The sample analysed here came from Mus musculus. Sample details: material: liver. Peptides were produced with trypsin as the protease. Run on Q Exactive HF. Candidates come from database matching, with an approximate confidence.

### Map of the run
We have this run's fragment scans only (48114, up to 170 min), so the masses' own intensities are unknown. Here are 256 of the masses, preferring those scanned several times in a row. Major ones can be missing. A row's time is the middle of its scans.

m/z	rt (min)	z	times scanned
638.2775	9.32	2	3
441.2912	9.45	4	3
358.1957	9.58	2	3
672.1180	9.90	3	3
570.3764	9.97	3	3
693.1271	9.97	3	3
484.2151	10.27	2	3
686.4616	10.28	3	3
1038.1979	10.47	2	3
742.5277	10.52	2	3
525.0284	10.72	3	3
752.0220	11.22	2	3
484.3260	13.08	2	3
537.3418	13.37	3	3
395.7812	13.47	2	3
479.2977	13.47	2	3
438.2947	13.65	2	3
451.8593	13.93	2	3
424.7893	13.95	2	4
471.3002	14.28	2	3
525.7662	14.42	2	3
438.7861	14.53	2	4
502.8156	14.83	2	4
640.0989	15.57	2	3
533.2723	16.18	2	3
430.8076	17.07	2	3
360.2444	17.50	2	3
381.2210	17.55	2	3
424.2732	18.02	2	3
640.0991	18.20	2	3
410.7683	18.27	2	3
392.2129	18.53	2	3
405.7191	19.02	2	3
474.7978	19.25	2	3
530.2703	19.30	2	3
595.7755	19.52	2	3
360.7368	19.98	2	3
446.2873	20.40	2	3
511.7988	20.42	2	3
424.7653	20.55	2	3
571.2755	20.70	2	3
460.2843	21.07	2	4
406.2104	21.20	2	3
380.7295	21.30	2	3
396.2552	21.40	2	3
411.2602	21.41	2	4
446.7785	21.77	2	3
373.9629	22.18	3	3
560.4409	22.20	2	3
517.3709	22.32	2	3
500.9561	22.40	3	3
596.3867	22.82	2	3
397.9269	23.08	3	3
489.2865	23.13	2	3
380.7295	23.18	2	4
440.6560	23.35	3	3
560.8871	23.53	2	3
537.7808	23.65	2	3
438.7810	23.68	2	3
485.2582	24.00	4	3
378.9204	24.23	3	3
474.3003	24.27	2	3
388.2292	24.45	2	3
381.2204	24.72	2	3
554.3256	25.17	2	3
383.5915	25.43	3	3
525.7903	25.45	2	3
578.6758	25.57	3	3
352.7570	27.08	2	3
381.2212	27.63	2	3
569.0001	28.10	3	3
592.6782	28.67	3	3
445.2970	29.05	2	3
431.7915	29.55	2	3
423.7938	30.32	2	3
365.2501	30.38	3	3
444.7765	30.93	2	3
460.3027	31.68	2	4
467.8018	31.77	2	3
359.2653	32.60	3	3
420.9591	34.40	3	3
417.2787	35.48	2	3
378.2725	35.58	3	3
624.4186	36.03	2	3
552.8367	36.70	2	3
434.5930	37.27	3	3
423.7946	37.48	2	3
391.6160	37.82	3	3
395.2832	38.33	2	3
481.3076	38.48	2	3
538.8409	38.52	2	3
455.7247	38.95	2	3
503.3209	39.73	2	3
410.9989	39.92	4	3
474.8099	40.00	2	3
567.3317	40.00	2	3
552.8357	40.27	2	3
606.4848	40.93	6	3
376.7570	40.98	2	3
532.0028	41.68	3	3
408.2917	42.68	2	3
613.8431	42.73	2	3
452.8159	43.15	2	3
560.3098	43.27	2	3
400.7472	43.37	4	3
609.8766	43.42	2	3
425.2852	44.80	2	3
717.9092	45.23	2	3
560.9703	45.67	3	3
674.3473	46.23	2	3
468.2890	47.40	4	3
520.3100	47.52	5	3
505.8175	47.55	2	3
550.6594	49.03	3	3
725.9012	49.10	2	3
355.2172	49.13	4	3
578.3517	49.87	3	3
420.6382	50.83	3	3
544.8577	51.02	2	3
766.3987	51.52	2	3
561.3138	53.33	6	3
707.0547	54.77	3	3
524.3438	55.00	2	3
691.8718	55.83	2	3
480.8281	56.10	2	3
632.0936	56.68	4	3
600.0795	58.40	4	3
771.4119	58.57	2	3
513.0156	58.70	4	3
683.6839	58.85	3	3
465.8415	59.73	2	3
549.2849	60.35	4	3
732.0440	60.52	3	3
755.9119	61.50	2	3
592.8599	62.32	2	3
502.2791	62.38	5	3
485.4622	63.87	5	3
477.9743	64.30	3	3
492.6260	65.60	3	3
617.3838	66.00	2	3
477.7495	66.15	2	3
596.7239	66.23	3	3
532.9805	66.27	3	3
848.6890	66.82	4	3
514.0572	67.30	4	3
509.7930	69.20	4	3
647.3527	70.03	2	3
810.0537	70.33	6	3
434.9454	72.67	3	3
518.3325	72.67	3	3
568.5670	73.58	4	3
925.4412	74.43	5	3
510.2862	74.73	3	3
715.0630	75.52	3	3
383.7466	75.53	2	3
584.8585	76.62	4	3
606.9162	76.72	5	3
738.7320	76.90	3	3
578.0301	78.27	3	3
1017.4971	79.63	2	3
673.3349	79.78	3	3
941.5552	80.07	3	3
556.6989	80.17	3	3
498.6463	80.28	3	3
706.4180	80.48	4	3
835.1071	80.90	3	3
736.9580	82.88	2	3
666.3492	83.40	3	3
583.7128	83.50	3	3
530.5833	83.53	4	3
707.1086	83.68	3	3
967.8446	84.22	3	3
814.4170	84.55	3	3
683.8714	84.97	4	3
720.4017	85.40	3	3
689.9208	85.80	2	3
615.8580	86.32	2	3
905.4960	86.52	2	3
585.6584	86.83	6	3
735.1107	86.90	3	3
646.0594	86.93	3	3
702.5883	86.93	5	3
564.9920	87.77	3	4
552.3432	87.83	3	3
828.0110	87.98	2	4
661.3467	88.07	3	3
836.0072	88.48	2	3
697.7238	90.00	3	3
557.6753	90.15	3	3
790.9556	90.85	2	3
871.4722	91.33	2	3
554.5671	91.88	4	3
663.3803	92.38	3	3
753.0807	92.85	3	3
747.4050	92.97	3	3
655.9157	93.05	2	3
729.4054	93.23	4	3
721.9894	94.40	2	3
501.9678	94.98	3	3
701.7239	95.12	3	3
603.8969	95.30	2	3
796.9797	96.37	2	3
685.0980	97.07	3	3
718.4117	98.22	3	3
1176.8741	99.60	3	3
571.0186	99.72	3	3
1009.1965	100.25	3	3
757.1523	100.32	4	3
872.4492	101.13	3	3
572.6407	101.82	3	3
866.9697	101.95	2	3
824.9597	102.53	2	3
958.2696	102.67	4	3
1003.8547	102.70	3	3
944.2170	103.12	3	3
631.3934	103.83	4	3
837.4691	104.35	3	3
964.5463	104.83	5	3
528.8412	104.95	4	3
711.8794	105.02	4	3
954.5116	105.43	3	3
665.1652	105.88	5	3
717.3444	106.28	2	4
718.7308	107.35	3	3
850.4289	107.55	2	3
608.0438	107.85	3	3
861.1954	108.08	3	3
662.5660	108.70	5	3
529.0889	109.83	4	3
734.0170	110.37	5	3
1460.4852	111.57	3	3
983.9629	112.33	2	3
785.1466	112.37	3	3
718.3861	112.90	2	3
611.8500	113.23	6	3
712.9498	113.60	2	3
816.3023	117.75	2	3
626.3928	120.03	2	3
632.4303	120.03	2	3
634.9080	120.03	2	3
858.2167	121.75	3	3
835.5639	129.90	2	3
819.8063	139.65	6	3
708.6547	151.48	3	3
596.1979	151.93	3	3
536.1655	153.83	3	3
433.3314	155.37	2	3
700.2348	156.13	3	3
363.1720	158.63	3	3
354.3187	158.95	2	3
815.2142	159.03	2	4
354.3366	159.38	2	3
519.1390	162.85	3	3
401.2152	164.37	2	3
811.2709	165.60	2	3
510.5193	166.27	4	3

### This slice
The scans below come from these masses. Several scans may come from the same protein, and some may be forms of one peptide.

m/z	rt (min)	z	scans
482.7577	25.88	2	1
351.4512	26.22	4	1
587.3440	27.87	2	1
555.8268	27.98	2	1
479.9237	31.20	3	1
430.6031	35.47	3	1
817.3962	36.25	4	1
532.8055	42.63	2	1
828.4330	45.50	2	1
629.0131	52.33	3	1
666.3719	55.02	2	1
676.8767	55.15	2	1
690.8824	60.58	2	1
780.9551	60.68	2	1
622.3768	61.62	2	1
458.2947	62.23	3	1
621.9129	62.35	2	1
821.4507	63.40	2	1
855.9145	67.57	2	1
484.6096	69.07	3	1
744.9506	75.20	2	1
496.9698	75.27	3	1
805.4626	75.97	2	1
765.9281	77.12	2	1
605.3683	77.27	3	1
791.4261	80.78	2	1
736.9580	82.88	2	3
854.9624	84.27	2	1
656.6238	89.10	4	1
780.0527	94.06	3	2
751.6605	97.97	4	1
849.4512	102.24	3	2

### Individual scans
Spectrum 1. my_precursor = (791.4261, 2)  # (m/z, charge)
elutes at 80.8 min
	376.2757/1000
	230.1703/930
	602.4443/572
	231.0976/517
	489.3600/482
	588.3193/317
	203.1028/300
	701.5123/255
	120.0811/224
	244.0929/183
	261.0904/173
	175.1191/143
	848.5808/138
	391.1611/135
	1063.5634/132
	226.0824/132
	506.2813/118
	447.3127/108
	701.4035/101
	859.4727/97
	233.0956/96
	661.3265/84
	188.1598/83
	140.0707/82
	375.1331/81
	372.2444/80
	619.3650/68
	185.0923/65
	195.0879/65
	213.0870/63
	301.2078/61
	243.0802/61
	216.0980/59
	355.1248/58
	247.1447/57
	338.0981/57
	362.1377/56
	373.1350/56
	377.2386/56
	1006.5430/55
Best hit: TEMENEFVLIK(+229.16) (near certain, 99%)
Assignments: 376.2757 y1, 489.3600 y2, 602.4443 y3, 701.5123 y4, 848.5808 y5, 231.0976 b2, 362.1377 b3, 213.0870 b2-H2O, 203.1028 a2, 216.0980 internal-EN-CO, 226.0824 internal-EN-H2O, 233.0956 internal-EM-CO, 243.0802 internal-EM-H2O, 244.0929 internal-EN, 247.1447 internal-FV, 261.0904 internal-EM, 355.1248 internal-ENE-H2O, 373.1350 internal-ENE, 375.1331 internal-MEN, 391.1611 internal-NEF, 120.0811 imm. F, 230.1703 cleaved tag

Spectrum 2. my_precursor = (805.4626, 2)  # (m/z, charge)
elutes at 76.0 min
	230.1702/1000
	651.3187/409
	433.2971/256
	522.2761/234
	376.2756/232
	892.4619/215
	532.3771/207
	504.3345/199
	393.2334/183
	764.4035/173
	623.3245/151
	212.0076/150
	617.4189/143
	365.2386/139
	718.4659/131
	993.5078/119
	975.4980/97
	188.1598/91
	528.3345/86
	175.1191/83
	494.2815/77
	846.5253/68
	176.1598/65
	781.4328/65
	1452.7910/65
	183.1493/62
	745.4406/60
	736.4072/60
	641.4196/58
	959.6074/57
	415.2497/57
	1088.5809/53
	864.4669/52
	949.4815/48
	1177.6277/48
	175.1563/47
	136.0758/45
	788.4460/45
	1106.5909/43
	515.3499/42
Best hit: (+229.16)-YEELQTLAGK(+229.16) (near certain, 99%)
Assignments: 376.2756 y1, 433.2971 y2, 504.3345 y3, 617.4189 y4, 718.4659 y5, 846.5253 y6, 959.6074 y7, 393.2334 b1, 522.2761 b2, 651.3187 b3, 764.4035 b4, 892.4619 b5, 993.5078 b6, 1106.5909 b7, 1177.6277 b8, 415.2497 y6-NH3(2+), 975.4980 b6-H2O, 1088.5809 b7-H2O, 365.2386 a1, 494.2815 a2, 623.3245 a3, 736.4072 a4, 864.4669 a5, 136.0758 imm. Y, 230.1702 cleaved tag

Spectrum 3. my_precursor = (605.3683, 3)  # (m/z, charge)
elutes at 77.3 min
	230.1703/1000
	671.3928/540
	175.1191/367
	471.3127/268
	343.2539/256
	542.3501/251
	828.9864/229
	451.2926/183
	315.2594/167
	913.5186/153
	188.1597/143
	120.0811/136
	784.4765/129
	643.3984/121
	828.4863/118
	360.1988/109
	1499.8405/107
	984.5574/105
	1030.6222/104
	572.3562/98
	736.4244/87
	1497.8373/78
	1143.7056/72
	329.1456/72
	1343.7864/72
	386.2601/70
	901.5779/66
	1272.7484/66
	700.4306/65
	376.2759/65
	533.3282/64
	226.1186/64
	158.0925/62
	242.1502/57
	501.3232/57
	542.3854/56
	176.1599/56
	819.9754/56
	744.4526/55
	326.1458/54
Best hit: (+229.16)-LQAEIEALK(+229.16)GQR (near certain, 99%)
Assignments: 175.1191 y1, 360.1988 y3, 901.5779 y6, 451.2926 y6(2+), 1030.6222 y7, 1143.7056 y8, 572.3562 y8(2+), 1272.7484 y9, 1343.7864 y10, 736.4244 y11(2+), 343.2539 b1, 471.3127 b2, 542.3501 b3, 671.3928 b4, 784.4765 b5, 913.5186 b6, 984.5574 b7, 158.0925 y1-NH3, 700.4306 y4-NH3, 315.2594 a1, 643.3984 a4, 329.1456 internal-QAE, 542.3854 internal-ALK(+229.16), 230.1703 cleaved tag

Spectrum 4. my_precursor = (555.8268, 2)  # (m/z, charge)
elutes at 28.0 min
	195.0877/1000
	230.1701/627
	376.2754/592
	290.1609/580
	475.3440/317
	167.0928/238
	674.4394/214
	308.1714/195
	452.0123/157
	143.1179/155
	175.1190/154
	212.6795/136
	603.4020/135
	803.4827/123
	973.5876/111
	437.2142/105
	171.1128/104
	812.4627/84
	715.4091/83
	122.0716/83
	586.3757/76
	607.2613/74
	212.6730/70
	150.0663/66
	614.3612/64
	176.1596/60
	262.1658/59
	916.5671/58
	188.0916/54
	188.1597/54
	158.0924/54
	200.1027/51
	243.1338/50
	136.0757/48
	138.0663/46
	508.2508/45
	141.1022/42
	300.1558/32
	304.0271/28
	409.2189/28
Best hit: HGLEAQVK(+229.16) (near certain, 99%)
Assignments: 376.2754 y1, 475.3440 y2, 603.4020 y3, 674.4394 y4, 803.4827 y5, 916.5671 y6, 973.5876 y7, 195.0877 b2, 308.1714 b3, 437.2142 b4, 508.2508 b5, 586.3757 y3-NH3, 290.1609 b3-H2O, 167.0928 a2, 409.2189 a4, 143.1179 internal-GL-CO, 171.1128 internal-GL, 200.1027 internal-AQ, 243.1338 internal-LE, 300.1558 internal-GLE, 230.1701 cleaved tag

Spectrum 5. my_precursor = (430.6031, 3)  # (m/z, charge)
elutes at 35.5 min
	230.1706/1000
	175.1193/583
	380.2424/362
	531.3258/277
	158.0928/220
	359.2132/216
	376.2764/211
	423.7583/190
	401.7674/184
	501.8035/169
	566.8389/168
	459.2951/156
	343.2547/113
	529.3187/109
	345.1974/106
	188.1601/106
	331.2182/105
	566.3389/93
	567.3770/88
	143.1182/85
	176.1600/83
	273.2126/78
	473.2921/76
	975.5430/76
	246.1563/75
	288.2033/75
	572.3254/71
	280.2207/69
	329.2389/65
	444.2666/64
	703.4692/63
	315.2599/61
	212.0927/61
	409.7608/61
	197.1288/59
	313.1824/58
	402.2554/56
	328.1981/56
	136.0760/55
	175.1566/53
Best hit: (+229.16)-K(+229.16)GDSVGLR (near certain, 99%)
Assignments: 175.1193 y1, 288.2033 y2, 531.3258 y5, 380.2424 b3(2+), 423.7583 b4(2+), 473.2921 b5(2+), 501.8035 b6(2+), 158.0928 y1-NH3, 328.1981 y3-NH3, 230.1706 cleaved tag

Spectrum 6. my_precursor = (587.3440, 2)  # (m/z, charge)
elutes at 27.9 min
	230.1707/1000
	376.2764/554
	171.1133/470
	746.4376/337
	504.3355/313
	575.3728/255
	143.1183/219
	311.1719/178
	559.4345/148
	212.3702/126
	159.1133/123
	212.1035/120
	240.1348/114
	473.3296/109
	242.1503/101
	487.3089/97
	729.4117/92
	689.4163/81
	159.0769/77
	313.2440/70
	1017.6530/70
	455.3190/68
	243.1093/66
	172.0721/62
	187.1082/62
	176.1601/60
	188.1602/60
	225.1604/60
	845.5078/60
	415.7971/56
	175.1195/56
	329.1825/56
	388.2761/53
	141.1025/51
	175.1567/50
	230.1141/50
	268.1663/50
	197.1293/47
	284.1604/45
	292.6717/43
Best hit: VAASVGNAQK(+229.16) (near certain, 99%)
Assignments: 376.2764 y1, 504.3355 y2, 575.3728 y3, 689.4163 y4, 746.4376 y5, 845.5078 y6, 171.1133 b2, 242.1503 b3, 329.1825 b4, 487.3089 y2-NH3, 729.4117 y5-NH3, 311.1719 b4-H2O, 143.1183 a2, 159.0769 internal-AS, 159.1133 internal-SV-CO, 172.0721 internal-GN, 187.1082 internal-SV, 212.1035 internal-AAS-H2O, 230.1141 internal-AAS, 243.1093 internal-GNA, 230.1707 cleaved tag

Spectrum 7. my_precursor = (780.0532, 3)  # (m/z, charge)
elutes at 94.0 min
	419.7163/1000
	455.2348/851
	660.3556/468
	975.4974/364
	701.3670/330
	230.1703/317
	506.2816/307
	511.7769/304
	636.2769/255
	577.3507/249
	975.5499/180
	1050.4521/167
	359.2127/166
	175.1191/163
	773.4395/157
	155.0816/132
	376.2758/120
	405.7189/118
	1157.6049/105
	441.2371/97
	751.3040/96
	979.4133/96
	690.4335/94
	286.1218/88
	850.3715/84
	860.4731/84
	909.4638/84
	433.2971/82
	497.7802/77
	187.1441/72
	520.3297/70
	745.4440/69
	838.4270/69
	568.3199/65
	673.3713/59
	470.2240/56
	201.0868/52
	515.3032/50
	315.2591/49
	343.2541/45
Best hit: (+229.16)-EFPGLSDVTIAEVDC(+57.02)TAER (near certain, 99%)
Assignments: 175.1191 y1, 636.2769 y5, 751.3040 y6, 850.3715 y7, 979.4133 y8, 1050.4521 y9, 359.2127 b1, 506.2816 b2, 660.3556 b4, 773.4395 b5, 860.4731 b6, 975.4974 b7, 1157.6049 b9-H2O, 745.4440 a5, 470.2240 internal-PGLSD, 230.1703 cleaved tag
Probably co-isolated: (+229.16)-VGEGEHAILLLPGMLGSGK(+229.16) (3+, m/z 779.45): 376.2758 y1, 433.2971 y2, 515.3032 b3, 520.3297 y3, 577.3507 y4, 690.4335 y5, 701.3670 b5, 838.4270 b6, 909.4638 b7, 975.5499 y8

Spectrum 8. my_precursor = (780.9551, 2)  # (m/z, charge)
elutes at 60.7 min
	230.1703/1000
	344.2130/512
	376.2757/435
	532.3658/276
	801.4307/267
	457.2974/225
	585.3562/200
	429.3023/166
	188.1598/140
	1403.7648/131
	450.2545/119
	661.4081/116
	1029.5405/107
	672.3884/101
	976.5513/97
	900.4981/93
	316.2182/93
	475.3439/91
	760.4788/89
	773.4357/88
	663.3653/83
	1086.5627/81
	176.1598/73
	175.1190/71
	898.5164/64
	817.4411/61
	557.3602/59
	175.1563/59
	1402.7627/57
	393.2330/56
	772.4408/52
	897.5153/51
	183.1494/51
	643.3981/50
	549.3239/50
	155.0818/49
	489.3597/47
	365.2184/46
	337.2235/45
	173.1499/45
Best hit: (+229.16)-NLQSEVEGVK(+229.16) (near certain, 99%)
Assignments: 376.2757 y1, 475.3439 y2, 532.3658 y3, 661.4081 y4, 760.4788 y5, 976.5513 y7, 344.2130 b1, 457.2974 b2, 585.3562 b3, 672.3884 b4, 801.4307 b5, 900.4981 b6, 1029.5405 b7, 1086.5627 b8, 643.3981 y4-H2O, 316.2182 a1, 429.3023 a2, 557.3602 a3, 773.4357 a5, 772.4408 precursor-NH3(2+), 230.1703 cleaved tag
Probably co-isolated: (+229.16)-YGVNPGPIVGTTR (2+, m/z 780.44): 175.1190 y1, 450.2545 b2, 549.3239 b3, 663.3653 b4, 817.4411 b6, 897.5153 y9

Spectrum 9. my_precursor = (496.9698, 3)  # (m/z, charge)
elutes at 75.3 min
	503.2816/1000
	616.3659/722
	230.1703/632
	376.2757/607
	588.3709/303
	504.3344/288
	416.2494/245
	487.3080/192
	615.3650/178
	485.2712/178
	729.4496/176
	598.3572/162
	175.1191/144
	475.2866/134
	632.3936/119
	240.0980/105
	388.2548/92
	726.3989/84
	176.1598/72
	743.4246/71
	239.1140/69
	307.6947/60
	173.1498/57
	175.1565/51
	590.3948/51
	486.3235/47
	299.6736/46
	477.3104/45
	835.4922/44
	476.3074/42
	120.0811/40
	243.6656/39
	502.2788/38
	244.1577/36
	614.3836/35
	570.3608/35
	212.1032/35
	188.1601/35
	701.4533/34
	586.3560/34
Best hit: (+229.16)-WSLLQQQK(+229.16) (near certain, 99%)
Assignments: 376.2757 y1, 504.3344 y2, 632.3936 y3, 416.2494 b1, 503.2816 b2, 616.3659 b3, 729.4496 b4, 486.3235 y2-H2O, 487.3080 y2-NH3, 244.1577 y2-NH3(2+), 614.3836 y3-H2O, 615.3650 y3-NH3, 743.4246 y4-NH3, 485.2712 b2-H2O, 598.3572 b3-H2O, 388.2548 a1, 475.2866 a2, 588.3709 a3, 701.4533 a4, 230.1703 cleaved tag

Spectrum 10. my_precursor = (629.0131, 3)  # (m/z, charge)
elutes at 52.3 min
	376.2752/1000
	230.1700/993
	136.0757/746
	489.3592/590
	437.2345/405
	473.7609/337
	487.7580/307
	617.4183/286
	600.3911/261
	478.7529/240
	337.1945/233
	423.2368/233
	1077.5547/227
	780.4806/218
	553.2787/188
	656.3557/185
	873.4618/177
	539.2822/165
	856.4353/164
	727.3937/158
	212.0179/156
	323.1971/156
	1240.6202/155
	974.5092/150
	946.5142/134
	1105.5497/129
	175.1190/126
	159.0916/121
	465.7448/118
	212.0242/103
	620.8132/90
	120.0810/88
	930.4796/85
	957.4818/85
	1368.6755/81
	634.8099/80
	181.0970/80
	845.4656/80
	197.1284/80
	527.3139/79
Best hit: (+229.16)-SRAEAETMYQIK(+229.16) (near certain, 99%)
Assignments: 376.2752 y1, 489.3592 y2, 617.4183 y3, 780.4806 y4, 337.1945 b4(2+), 873.4618 b6, 437.2345 b6(2+), 974.5092 b7, 487.7580 b7(2+), 1105.5497 b8, 553.2787 b8(2+), 634.8099 b9(2+), 600.3911 y3-NH3, 527.3139 b3-NH3, 656.3557 b4-NH3, 727.3937 b5-NH3, 856.4353 b6-NH3, 957.4818 b7-NH3, 478.7529 b7-H2O(2+), 845.4656 a6, 946.5142 a7, 1077.5547 a8, 136.0757 imm. Y, 230.1700 cleaved tag

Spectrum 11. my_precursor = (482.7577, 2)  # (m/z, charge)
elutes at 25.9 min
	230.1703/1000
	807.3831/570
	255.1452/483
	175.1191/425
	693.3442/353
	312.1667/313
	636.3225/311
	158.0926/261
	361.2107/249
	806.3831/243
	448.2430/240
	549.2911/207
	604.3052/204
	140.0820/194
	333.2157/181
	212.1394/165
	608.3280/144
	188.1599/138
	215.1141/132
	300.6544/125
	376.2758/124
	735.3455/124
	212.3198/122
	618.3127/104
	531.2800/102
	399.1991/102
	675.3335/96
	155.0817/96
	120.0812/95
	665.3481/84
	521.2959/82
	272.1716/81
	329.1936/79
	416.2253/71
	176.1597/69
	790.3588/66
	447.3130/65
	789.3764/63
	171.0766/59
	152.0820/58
Best hit: (+229.16)-MSTSGPR (near certain, 99%)
Assignments: 175.1191 y1, 272.1716 y2, 329.1936 y3, 416.2253 y4, 604.3052 y6, 361.2107 b1, 448.2430 b2, 549.2911 b3, 636.3225 b4, 693.3442 b5, 158.0926 y1-NH3, 255.1452 y2-NH3, 312.1667 y3-NH3, 399.1991 y4-NH3, 531.2800 b3-H2O, 618.3127 b4-H2O, 675.3335 b5-H2O, 333.2157 a1, 521.2959 a3, 608.3280 a4, 665.3481 a5, 155.0817 internal-GP, 230.1703 cleaved tag

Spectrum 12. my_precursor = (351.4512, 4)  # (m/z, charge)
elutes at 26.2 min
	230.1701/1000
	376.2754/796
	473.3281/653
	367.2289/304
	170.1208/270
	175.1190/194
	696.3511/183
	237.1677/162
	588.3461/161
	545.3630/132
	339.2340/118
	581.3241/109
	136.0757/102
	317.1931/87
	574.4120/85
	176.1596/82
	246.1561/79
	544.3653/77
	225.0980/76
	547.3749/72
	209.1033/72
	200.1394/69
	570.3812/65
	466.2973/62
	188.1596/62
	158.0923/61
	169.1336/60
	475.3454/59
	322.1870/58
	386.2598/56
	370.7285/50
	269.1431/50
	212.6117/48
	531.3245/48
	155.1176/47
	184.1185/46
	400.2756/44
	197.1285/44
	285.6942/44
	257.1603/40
Best hit: (+229.16)-HVDDHPPK(+229.16) (near certain, 99%)
Assignments: 376.2754 y1, 473.3281 y2, 237.1677 y2(2+), 570.3812 y3, 285.6942 y3(2+), 367.2289 b1, 184.1185 b1(2+), 466.2973 b2, 581.3241 b3, 696.3511 b4, 339.2340 a1, 230.1701 cleaved tag

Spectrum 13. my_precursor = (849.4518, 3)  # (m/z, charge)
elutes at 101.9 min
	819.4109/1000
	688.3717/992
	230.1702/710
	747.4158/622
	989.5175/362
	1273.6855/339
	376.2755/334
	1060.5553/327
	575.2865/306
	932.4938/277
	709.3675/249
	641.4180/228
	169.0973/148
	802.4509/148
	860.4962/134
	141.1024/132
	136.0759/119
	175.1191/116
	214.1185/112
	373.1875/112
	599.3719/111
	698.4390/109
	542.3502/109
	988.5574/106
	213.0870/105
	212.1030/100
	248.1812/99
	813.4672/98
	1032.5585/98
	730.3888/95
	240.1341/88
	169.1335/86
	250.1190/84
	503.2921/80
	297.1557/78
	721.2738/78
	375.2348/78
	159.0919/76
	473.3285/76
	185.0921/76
Best hit: (+229.16)-EESLMLGAVNPSTGALPFQSLR (near certain, 99%)
Assignments: 175.1191 y1, 375.2348 y3, 503.2921 y4, 747.4158 y6, 860.4962 y7, 988.5574 y9, 575.2865 b3, 688.3717 b4, 819.4109 b5, 932.4938 b6, 989.5175 b7, 1060.5553 b8, 730.3888 y6-NH3, 1032.5585 a8, 1273.6855 precursor(2+), 185.0921 internal-PS, 212.1030 internal-NP, 214.1185 internal-VN, 373.1875 internal-PFQ, 230.1702 cleaved tag

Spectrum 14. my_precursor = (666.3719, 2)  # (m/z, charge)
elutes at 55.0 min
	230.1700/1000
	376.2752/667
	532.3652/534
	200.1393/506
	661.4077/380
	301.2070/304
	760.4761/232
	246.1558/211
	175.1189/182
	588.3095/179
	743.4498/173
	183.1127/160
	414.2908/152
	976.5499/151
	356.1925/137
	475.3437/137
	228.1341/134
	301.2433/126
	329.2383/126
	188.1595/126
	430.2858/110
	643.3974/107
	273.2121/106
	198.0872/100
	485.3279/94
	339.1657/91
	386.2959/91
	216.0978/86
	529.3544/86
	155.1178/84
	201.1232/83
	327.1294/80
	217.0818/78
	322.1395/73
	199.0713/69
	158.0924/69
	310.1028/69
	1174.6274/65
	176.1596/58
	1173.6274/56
Compared with scan 8, this peptide measures about 229.17 Da lighter. The peaks in common include that scan's y1, y2, y3, y4, y5 and y7. Shifted by that mass: that scan's b2 to 228.1341, b3 to 356.1925.
Best hit: NLQSEVEGVK(+229.16) (near certain, 99%)
Assignments: 376.2752 y1, 475.3437 y2, 532.3652 y3, 661.4077 y4, 760.4761 y5, 976.5499 y7, 228.1341 b2, 356.1925 b3, 643.3974 y4-H2O, 743.4498 y5-NH3, 339.1657 b3-NH3, 200.1393 a2, 198.0872 internal-QS-H2O, 199.0713 internal-SE-H2O, 216.0978 internal-QS, 217.0818 internal-SE, 230.1700 cleaved tag

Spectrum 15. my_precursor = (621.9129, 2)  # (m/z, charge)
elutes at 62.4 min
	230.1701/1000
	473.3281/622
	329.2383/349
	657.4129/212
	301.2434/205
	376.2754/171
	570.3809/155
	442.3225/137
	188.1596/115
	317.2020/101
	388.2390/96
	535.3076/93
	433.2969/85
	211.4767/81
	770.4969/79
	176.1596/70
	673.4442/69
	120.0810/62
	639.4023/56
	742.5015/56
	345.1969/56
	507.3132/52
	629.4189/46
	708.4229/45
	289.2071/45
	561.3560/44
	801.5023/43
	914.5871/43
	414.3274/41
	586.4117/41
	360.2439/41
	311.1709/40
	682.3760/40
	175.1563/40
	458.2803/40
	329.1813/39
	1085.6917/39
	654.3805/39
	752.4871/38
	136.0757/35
Best hit: (+229.16)-VIQSLPK(+229.16) (near certain, 99%)
Assignments: 376.2754 y1, 473.3281 y2, 586.4117 y3, 673.4442 y4, 801.5023 y5, 914.5871 y6, 329.2383 b1, 442.3225 b2, 570.3809 b3, 657.4129 b4, 770.4969 b5, 639.4023 b4-H2O, 752.4871 b5-H2O, 301.2434 a1, 414.3274 a2, 629.4189 a4, 742.5015 a5, 311.1709 internal-IQS-H2O, 329.1813 internal-IQS, 230.1701 cleaved tag

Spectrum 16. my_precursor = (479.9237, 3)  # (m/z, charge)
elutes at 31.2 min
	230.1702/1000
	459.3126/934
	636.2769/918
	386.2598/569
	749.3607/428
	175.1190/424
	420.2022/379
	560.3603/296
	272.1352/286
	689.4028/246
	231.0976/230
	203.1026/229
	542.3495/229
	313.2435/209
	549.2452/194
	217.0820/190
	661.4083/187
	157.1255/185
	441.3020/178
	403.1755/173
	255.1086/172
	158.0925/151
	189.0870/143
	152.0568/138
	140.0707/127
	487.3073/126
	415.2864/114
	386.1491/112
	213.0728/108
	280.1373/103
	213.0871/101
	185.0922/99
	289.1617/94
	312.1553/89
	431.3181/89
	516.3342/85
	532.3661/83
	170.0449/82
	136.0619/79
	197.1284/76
Best hit: TK(+229.16)TEISEMNR (near certain, 99%)
Assignments: 175.1190 y1, 289.1617 y2, 420.2022 y3, 549.2452 y4, 636.2769 y5, 749.3607 y6, 459.3126 b2, 560.3603 b3, 689.4028 b4, 158.0925 y1-NH3, 272.1352 y2-NH3, 403.1755 y3-NH3, 441.3020 b2-H2O, 542.3495 b3-H2O, 431.3181 a2, 532.3661 a3, 661.4083 a4, 189.0870 internal-SE-CO, 203.1026 internal-TE-CO, 213.0871 internal-TE-H2O, 217.0820 internal-SE, 231.0976 internal-TE, 230.1702 cleaved tag

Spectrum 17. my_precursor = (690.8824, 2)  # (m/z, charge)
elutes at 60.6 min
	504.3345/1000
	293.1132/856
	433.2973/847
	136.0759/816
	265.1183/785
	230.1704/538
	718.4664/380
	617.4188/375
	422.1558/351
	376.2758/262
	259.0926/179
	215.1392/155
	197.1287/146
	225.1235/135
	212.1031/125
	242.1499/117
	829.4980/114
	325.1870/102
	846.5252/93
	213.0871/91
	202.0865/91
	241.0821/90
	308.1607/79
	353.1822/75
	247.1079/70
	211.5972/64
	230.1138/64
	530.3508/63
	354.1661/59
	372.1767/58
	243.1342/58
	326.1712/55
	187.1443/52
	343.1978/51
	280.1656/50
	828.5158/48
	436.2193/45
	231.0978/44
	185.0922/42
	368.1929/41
Relative to scan 2, the neutral mass is about 229.16 Da lighter. Recurring here: scan 2's y1, y2, y3, y4, y5 and y6. Shifted by that mass: that scan's b2 to 293.1132, b3 to 422.1558.
Best hit: YEELQTLAGK(+229.16) (near certain, 99%)
Assignments: 376.2758 y1, 433.2973 y2, 504.3345 y3, 617.4188 y4, 718.4664 y5, 846.5252 y6, 293.1132 b2, 422.1558 b3, 828.5158 y6-H2O, 829.4980 y6-NH3, 265.1183 a2, 187.1443 internal-TL-CO, 197.1287 internal-TL-H2O, 212.1031 internal-QT-H2O, 215.1392 internal-TL, 225.1235 internal-EL-H2O, 230.1138 internal-QT, 231.0978 internal-EE-CO, 241.0821 internal-EE-H2O, 242.1499 internal-LQ, 243.1342 internal-EL, 259.0926 internal-EE, 325.1870 internal-LQT-H2O, 343.1978 internal-LQT, 354.1661 internal-EEL-H2O, 372.1767 internal-EEL, 136.0759 imm. Y, 230.1704 cleaved tag

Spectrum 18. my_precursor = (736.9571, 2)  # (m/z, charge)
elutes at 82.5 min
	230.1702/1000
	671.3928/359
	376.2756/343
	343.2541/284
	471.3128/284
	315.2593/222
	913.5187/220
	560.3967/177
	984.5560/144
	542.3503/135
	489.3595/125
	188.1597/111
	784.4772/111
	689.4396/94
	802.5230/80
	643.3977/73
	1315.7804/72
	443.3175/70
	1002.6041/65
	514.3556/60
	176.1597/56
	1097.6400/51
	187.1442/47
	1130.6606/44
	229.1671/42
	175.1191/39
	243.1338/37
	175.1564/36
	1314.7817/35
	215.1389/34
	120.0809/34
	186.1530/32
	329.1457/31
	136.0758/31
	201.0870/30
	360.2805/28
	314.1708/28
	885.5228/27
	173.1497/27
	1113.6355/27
Compared with scan 3, this peptide measures about 341.18 Da lighter. Recurring here: that scan's b1, b2, b3, b4, b5, b6 and b7. Moved by the same mass: scan 3's y6 to 560.3967 (y3 here), y7 to 689.4396 (y4 here), y8 to 802.5230 (y5 here), y10 to 1002.6041 (y7 here).
Best hit: (+229.16)-LQAEIEALK(+229.16) (near certain, 99%)
Assignments: 376.2756 y1, 489.3595 y2, 560.3967 y3, 689.4396 y4, 802.5230 y5, 1002.6041 y7, 1130.6606 y8, 343.2541 b1, 471.3128 b2, 542.3503 b3, 671.3928 b4, 784.4772 b5, 913.5187 b6, 984.5560 b7, 1097.6400 b8, 1113.6355 y8-NH3, 315.2593 a1, 443.3175 a2, 514.3556 a3, 643.3977 a4, 885.5228 a6, 201.0870 internal-AE, 215.1389 internal-EI-CO, 243.1338 internal-EI, 314.1708 internal-AEI, 329.1457 internal-QAE, 230.1702 cleaved tag

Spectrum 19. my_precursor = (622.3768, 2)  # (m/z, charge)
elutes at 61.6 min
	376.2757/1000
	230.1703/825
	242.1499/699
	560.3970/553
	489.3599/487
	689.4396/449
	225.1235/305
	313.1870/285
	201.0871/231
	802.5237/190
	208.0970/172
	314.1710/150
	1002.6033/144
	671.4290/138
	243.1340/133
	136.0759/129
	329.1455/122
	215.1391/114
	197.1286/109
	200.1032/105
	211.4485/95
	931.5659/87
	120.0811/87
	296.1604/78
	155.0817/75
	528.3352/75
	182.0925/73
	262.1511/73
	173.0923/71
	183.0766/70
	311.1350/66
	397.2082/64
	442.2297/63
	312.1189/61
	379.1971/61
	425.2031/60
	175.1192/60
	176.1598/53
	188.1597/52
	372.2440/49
Compared with scan 18, this peptide measures about 229.16 Da lighter. The peaks in common include scan 18's y1, y2, y3, y4, y5 and y7. Shifted by that mass: that scan's b2 to 242.1499, b3 to 313.1870, b4 to 442.2297.
Best hit: LQAEIEALK(+229.16) (near certain, 99%)
Assignments: 376.2757 y1, 489.3599 y2, 560.3970 y3, 689.4396 y4, 802.5237 y5, 931.5659 y6, 1002.6033 y7, 242.1499 b2, 313.1870 b3, 442.2297 b4, 671.4290 y4-H2O, 225.1235 b2-NH3, 296.1604 b3-NH3, 425.2031 b4-NH3, 173.0923 internal-AE-CO, 183.0766 internal-AE-H2O, 200.1032 internal-QA, 201.0871 internal-AE, 215.1391 internal-EI-CO, 243.1340 internal-EI, 311.1350 internal-QAE-H2O, 314.1710 internal-AEI, 329.1455 internal-QAE, 230.1703 cleaved tag

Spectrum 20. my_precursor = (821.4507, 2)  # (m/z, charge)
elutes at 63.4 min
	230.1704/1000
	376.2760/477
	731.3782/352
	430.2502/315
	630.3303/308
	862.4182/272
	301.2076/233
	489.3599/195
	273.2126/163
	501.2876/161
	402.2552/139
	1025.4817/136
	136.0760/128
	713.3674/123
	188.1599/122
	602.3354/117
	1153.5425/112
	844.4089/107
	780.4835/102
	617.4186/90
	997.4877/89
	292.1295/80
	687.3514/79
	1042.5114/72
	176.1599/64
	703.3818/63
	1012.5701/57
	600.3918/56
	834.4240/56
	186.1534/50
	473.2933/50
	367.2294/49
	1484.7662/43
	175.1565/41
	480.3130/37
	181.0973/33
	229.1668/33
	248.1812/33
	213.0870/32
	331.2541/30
Against scan 10, this peptide measures about 243.13 Da lighter. Shared peaks include that scan's y1, y2, y3 and y4. Moved by the same mass: that scan's b6 to 630.3303 (b4 here), b7 to 731.3782 (b5 here), b8 to 862.4182 (b6 here).
Best hit: (+229.16)-AEAETMYQIK(+229.16) (near certain, 99%)
Assignments: 376.2760 y1, 489.3599 y2, 617.4186 y3, 780.4835 y4, 1012.5701 y6, 301.2076 b1, 430.2502 b2, 501.2876 b3, 630.3303 b4, 731.3782 b5, 862.4182 b6, 1025.4817 b7, 1153.5425 b8, 600.3918 y3-NH3, 713.3674 b5-H2O, 844.4089 b6-H2O, 273.2126 a1, 402.2552 a2, 473.2933 a3, 602.3354 a4, 703.3818 a5, 834.4240 a6, 997.4877 a7, 292.1295 internal-YQ, 136.0760 imm. Y, 230.1704 cleaved tag

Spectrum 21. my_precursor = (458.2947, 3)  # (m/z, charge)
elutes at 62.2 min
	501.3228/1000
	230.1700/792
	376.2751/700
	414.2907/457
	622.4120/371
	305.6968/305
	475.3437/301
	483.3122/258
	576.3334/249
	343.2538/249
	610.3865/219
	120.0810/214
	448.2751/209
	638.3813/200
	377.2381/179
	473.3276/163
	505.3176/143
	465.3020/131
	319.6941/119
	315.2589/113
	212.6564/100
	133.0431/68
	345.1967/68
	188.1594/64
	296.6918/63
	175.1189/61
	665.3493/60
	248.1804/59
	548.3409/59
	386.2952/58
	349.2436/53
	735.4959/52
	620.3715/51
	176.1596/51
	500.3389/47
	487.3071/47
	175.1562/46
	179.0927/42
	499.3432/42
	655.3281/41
Best hit: (+229.16)-LASHIFVK(+229.16) (near certain, 99%)
Assignments: 376.2751 y1, 475.3437 y2, 622.4120 y3, 735.4959 y4, 343.2538 b1, 414.2907 b2, 501.3228 b3, 638.3813 b4, 319.6941 b4(2+), 483.3122 b3-H2O, 620.3715 b4-H2O, 315.2589 a1, 386.2952 a2, 473.3276 a3, 610.3865 a4, 120.0810 imm. F, 230.1700 cleaved tag

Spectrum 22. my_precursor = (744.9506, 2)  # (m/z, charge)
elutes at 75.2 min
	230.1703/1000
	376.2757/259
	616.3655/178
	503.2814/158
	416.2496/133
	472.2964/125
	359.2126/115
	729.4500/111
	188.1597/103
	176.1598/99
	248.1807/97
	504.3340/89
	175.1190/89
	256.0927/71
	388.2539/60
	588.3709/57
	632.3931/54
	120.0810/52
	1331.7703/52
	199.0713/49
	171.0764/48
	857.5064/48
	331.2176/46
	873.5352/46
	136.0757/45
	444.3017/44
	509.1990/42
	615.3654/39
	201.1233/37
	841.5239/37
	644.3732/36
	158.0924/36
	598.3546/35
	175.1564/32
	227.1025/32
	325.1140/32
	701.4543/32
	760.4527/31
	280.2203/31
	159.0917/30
Same neutral mass as scan 9, in a different charge state and at about the same time. The peaks in common include that scan's b1, b2, b3, b4, y1, y2 and y3.
Best hit: (+229.16)-WSLLQQQK(+229.16) (near certain, 99%)
Assignments: 376.2757 y1, 504.3340 y2, 632.3931 y3, 760.4527 y4, 873.5352 y5, 416.2496 b1, 503.2814 b2, 616.3655 b3, 729.4500 b4, 857.5064 b5, 615.3654 y3-NH3, 598.3546 b3-H2O, 388.2539 a1, 588.3709 a3, 701.4543 a4, 159.0917 imm. W, 230.1703 cleaved tag

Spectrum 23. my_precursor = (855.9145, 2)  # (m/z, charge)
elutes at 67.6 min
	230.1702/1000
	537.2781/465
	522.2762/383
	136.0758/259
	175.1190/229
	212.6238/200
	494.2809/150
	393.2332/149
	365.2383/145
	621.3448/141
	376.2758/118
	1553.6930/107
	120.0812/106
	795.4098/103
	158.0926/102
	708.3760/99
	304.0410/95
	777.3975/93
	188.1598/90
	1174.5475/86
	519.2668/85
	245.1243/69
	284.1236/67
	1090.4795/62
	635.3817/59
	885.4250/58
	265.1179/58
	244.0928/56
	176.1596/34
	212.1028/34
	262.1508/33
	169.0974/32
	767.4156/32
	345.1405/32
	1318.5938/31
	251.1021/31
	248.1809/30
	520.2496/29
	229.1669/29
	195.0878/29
Best hit: (+229.16)-YEVSSYTDQFSR (near certain, 99%)
Assignments: 175.1190 y1, 262.1508 y2, 537.2781 y4, 1090.4795 y9, 1318.5938 y11, 393.2332 b1, 522.2762 b2, 621.3448 b3, 708.3760 b4, 795.4098 b5, 1174.5475 b8, 158.0926 y1-NH3, 245.1243 y2-NH3, 519.2668 y4-H2O, 520.2496 y4-NH3, 777.3975 b5-H2O, 365.2383 a1, 494.2809 a2, 767.4156 a5, 244.0928 internal-DQ, 251.1021 internal-SY, 265.1179 internal-YT, 345.1405 internal-TDQ, 120.0812 imm. F, 136.0758 imm. Y, 230.1702 cleaved tag

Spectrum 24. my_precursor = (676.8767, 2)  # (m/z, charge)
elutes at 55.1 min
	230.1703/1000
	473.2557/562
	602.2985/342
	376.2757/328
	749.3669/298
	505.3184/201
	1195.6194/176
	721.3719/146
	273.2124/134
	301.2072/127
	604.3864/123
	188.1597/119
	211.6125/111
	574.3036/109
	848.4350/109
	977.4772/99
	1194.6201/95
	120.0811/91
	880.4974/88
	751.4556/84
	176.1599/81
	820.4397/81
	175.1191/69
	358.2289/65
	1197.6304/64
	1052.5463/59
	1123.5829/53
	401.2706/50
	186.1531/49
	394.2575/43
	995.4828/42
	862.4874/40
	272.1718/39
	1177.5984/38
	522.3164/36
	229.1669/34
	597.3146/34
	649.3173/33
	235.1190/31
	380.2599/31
Best hit: (+229.16)-AGDEFVEK(+229.16) (near certain, 99%)
Assignments: 376.2757 y1, 505.3184 y2, 604.3864 y3, 751.4556 y4, 880.4974 y5, 1052.5463 y7, 301.2072 b1, 358.2289 b2, 473.2557 b3, 602.2985 b4, 749.3669 b5, 848.4350 b6, 977.4772 b7, 862.4874 y5-H2O, 273.2124 a1, 574.3036 a4, 721.3719 a5, 820.4397 a6, 120.0811 imm. F, 230.1703 cleaved tag

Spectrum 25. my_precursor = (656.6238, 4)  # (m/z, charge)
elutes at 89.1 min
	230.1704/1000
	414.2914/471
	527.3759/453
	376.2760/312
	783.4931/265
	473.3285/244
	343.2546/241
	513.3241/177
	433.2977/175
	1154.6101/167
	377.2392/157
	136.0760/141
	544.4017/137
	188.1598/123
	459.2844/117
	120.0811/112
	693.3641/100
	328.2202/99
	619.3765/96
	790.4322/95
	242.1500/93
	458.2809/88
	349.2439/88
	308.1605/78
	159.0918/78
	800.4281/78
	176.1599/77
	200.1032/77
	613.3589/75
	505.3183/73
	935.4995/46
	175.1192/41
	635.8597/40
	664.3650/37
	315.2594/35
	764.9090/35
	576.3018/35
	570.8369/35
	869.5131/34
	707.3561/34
Best hit: (+229.16)-LALQQLQAQMEDYK(+229.16)EK(+229.16) (near certain, 99%)
Assignments: 376.2760 y1, 505.3183 y2, 513.3241 y4(2+), 570.8369 y5(2+), 764.9090 y8(2+), 800.4281 y9(2+), 343.2546 b1, 414.2914 b2, 527.3759 b3, 783.4931 b5, 315.2594 a1, 136.0760 imm. Y, 230.1704 cleaved tag

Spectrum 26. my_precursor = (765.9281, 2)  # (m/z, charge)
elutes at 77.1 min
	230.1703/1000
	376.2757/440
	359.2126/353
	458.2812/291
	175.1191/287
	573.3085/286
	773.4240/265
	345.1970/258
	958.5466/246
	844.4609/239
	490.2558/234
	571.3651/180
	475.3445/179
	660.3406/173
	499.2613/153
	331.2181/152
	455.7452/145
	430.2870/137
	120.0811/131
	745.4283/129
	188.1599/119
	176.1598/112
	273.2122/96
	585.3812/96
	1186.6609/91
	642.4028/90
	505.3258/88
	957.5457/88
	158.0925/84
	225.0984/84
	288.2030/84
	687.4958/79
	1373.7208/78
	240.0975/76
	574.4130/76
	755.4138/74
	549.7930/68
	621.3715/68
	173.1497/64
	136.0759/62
Best hit: (+229.16)-DLDSLHSFVLR (near certain, 99%)
Assignments: 175.1191 y1, 288.2030 y2, 621.3715 y5, 958.5466 y8, 1186.6609 y10, 345.1970 b1, 458.2812 b2, 573.3085 b3, 660.3406 b4, 773.4240 b5, 455.7452 b6(2+), 499.2613 b7(2+), 158.0925 y1-NH3, 755.4138 b5-H2O, 490.2558 b7-H2O(2+), 430.2870 a2, 745.4283 a5, 225.0984 internal-HS, 120.0811 imm. F, 230.1703 cleaved tag

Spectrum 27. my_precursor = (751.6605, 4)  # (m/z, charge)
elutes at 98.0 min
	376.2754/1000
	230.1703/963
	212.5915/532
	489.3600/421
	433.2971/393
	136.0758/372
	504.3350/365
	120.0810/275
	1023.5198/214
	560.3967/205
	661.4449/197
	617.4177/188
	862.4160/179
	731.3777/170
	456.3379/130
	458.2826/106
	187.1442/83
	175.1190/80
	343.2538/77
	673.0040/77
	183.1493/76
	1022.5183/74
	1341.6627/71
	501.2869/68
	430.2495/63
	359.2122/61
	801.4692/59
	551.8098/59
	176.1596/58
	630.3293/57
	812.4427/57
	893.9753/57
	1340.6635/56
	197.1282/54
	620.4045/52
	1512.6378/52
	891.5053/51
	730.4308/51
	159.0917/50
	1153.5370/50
Compared with scan 20, this peptide measures about 1361.73 Da heavier. Recurring here: that scan's b2, b3, b4, b5, b6, b8 and y1.
Best hit: (+229.16)-AEAETMYQIK(+229.16)YEELQTLAGK(+229.16) (near certain, 99%)
Assignments: 376.2754 y1, 433.2971 y2, 504.3350 y3, 617.4177 y4, 430.2495 b2, 501.2869 b3, 630.3293 b4, 731.3777 b5, 862.4160 b6, 1153.5370 b8, 812.4427 b10(2+), 893.9753 b11(2+), 136.0758 imm. Y, 230.1703 cleaved tag

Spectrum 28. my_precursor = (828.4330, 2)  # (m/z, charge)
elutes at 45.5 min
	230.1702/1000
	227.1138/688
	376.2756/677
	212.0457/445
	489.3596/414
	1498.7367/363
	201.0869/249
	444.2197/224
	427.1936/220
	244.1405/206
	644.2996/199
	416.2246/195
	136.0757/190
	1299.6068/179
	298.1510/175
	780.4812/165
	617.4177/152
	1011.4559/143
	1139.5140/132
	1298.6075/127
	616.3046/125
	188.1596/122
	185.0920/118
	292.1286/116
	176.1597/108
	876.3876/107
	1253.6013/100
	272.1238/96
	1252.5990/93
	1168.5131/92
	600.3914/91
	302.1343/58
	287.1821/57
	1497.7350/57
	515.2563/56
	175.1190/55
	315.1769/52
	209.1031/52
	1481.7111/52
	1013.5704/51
Against scan 10, this peptide measures about 229.17 Da lighter. The peaks in common include that scan's y1, y2, y3 and y4. Shifted by that mass: scan 10's b6 to 644.2996, b8 to 876.3876.
Best hit: SRAEAETMYQIK(+229.16) (near certain, 99%)
Assignments: 376.2756 y1, 489.3596 y2, 617.4177 y3, 780.4812 y4, 244.1405 b2, 315.1769 b3, 444.2197 b4, 515.2563 b5, 644.2996 b6, 876.3876 b8, 600.3914 y3-NH3, 227.1138 b2-NH3, 298.1510 b3-NH3, 427.1936 b4-NH3, 287.1821 a3, 416.2246 a4, 616.3046 a6, 201.0869 internal-AE, 272.1238 internal-AEA, 292.1286 internal-YQ, 302.1343 internal-AET, 136.0757 imm. Y, 230.1702 cleaved tag

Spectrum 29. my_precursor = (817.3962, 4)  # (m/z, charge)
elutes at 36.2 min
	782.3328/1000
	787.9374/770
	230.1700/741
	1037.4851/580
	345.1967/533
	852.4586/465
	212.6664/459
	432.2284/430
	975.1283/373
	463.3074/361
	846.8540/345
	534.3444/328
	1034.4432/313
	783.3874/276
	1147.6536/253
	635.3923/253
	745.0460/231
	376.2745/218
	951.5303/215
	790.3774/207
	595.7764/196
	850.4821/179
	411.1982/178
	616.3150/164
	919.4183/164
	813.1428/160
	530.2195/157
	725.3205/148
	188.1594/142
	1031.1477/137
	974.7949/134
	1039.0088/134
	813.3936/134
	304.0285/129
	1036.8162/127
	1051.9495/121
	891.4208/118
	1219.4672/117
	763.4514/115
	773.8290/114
Best hit: (+229.16)-DSPSSSEDREEDEPSSRPVTSQTASK(+229.16) (near certain, 99%)
Assignments: 376.2745 y1, 463.3074 y2, 534.3444 y3, 635.3923 y4, 763.4514 y5, 850.4821 y6, 951.5303 y7, 1147.6536 y9, 787.9374 y13(2+), 852.4586 y14(2+), 1039.0088 y17(2+), 745.0460 y18(3+), 783.3874 y19(3+), 974.7949 y25(3+), 345.1967 b1, 432.2284 b2, 616.3150 b4, 790.3774 b6, 919.4183 b7, 1034.4432 b8, 595.7764 b9(2+), 782.3328 b12(2+), 846.8540 b13(2+), 1051.9495 b17-NH3(2+), 891.4208 a7, 813.1428 precursor-NH3(4+), 530.2195 internal-EDRE, 230.1700 cleaved tag, 813.3936 precursor-NH3(4+)+i, 975.1283 y25(3+)+i

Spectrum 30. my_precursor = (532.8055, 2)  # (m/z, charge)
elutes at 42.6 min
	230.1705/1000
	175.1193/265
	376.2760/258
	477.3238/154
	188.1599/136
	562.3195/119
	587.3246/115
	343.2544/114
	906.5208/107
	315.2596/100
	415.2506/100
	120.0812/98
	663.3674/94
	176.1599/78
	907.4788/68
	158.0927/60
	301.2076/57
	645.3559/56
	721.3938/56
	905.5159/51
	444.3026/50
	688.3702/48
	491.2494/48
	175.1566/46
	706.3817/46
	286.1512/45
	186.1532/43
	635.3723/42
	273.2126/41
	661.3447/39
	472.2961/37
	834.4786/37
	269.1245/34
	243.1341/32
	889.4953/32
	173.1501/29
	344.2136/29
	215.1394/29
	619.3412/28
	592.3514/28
Best hit: (+229.16)-ANFTVQR (near certain, 99%)
Assignments: 175.1193 y1, 301.2076 b1, 415.2506 b2, 562.3195 b3, 663.3674 b4, 158.0927 y1-NH3, 286.1512 y2-NH3, 645.3559 b4-H2O, 273.2126 a1, 635.3723 a4, 120.0812 imm. F, 230.1705 cleaved tag

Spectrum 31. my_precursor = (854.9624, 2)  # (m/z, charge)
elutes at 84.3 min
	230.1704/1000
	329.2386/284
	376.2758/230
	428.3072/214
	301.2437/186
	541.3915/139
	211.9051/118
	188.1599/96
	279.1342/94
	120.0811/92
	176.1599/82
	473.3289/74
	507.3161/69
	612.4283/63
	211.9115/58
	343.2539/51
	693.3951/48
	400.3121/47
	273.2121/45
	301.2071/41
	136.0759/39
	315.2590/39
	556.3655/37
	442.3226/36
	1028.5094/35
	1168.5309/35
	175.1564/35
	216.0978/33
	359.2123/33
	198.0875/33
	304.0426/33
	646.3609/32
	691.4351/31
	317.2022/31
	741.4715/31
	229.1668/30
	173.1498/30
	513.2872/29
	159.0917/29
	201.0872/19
Best hit: (+229.16)-VVLAEDC(+57.02)WMK(+229.16) (near certain, 99%)
Assignments: 376.2758 y1, 507.3161 y2, 693.3951 y3, 1168.5309 y7, 329.2386 b1, 428.3072 b2, 541.3915 b3, 612.4283 b4, 741.4715 b5, 301.2437 a1, 400.3121 a2, 159.0917 imm. W, 230.1704 cleaved tag

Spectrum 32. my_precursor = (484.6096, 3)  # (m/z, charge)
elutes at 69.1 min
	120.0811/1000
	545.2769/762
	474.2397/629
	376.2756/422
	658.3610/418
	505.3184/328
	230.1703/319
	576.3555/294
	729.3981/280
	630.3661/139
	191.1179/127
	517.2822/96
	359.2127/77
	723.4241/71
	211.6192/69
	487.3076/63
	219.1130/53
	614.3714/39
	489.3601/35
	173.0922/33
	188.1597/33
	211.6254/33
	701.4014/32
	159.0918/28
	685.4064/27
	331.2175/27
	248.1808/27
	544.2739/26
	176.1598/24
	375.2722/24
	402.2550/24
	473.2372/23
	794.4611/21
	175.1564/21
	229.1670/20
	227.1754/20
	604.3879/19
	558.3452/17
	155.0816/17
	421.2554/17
Best hit: (+229.16)-EDAIAFAEK(+229.16) (near certain, 99%)
Assignments: 376.2756 y1, 505.3184 y2, 576.3555 y3, 723.4241 y4, 794.4611 y5, 359.2127 b1, 474.2397 b2, 545.2769 b3, 658.3610 b4, 729.3981 b5, 487.3076 y2-H2O, 558.3452 y3-H2O, 331.2175 a1, 517.2822 a3, 630.3661 a4, 701.4014 a5, 191.1179 internal-AF-CO, 219.1130 internal-AF, 120.0811 imm. F, 230.1703 cleaved tag

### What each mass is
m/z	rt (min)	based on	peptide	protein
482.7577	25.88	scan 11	(+229.16)-MSTSGPR	Krt8 (or a close relative)
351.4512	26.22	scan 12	(+229.16)-HVDDHPPK(+229.16)	Tjp1
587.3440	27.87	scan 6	VAASVGNAQK(+229.16)	Pdlim1
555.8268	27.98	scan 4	HGLEAQVK(+229.16)	Cgn
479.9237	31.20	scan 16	TK(+229.16)TEISEMNR	Krt8 (or a close relative)
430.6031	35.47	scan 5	(+229.16)-K(+229.16)GDSVGLR	Tjp1 (or a close relative)
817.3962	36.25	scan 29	(+229.16)-DSPSSSEDREEDEPSSRPVTSQTASK(+229.16)	Tor1aip1
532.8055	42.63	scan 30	(+229.16)-ANFTVQR	Keg1
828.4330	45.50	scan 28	SRAEAETMYQIK(+229.16)	Krt8 (or a close relative)
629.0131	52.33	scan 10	(+229.16)-SRAEAETMYQIK(+229.16)	Krt8 (or a close relative)
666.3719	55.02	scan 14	NLQSEVEGVK(+229.16)	Vamp8
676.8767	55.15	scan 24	(+229.16)-AGDEFVEK(+229.16)	Hadh
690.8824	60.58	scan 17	YEELQTLAGK(+229.16)	Krt8 (or a close relative)
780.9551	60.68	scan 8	(+229.16)-NLQSEVEGVK(+229.16)	Vamp8
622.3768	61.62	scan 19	LQAEIEALK(+229.16)	Krt8 (or a close relative)
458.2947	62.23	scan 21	(+229.16)-LASHIFVK(+229.16)	Tjp1
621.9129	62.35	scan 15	(+229.16)-VIQSLPK(+229.16)	Acbd5
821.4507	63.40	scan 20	(+229.16)-AEAETMYQIK(+229.16)	Krt8 (or a close relative)
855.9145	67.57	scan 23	(+229.16)-YEVSSYTDQFSR	Tjp1
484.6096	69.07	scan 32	(+229.16)-EDAIAFAEK(+229.16)	Ndufs4
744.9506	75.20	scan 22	(+229.16)-WSLLQQQK(+229.16)	Krt8 (or a close relative)
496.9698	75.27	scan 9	(+229.16)-WSLLQQQK(+229.16)	Krt8 (or a close relative)
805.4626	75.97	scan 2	(+229.16)-YEELQTLAGK(+229.16)	Krt8 (or a close relative)
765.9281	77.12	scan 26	(+229.16)-DLDSLHSFVLR	Txndc5
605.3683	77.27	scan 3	(+229.16)-LQAEIEALK(+229.16)GQR	Krt8 (or a close relative)
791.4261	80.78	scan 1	TEMENEFVLIK(+229.16)	Krt8 (or a close relative)
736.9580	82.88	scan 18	(+229.16)-LQAEIEALK(+229.16)	Krt8 (or a close relative)
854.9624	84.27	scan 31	(+229.16)-VVLAEDC(+57.02)WMK(+229.16)	Agmat
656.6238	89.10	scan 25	(+229.16)-LALQQLQAQMEDYK(+229.16)EK(+229.16)	Cgn
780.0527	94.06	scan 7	(+229.16)-EFPGLSDVTIAEVDC(+57.02)TAER	Txndc5
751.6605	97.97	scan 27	(+229.16)-AEAETMYQIK(+229.16)YEELQTLAGK(+229.16)	Krt8 (or a close relative)
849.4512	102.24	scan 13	(+229.16)-EESLMLGAVNPSTGALPFQSLR	Agmat

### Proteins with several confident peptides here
- Scans 1, 2, 3, 9, 10, 11, 16, 17, 18, 19, 20, 22, 27 and 28: 10 peptides of Keratin, type II cytoskeletal 8 (Krt8, P11679). These scans cover residues 12-18, 129-136, 193-203, 280-301, 309-318 and 323-334 of its 490 residues.
- Scans 4 and 25: 2 peptides of Cingulin (Cgn, P59242). These scans cover residues 427-434 and 855-870 of its 1191 residues.
- Scans 5, 12, 21 and 23: 4 peptides of Tight junction protein 1 (Tjp1, P39447). These scans cover residues 202-209, 358-365, 429-436 and 1061-1072 of its 1745 residues. 1 of the peptides could also come from a close relative.
- Scans 7 and 26: 2 peptides of Thioredoxin domain-containing protein 5 (Txndc5, Q91W90). These scans cover residues 352-370 and 401-411 of its 417 residues.
- Scans 13 and 31: 2 peptides of Guanidino acid hydrolase, mitochondrial (Agmat, A2AS89). These scans cover residues 105-126 and 250-259 of its 358 residues.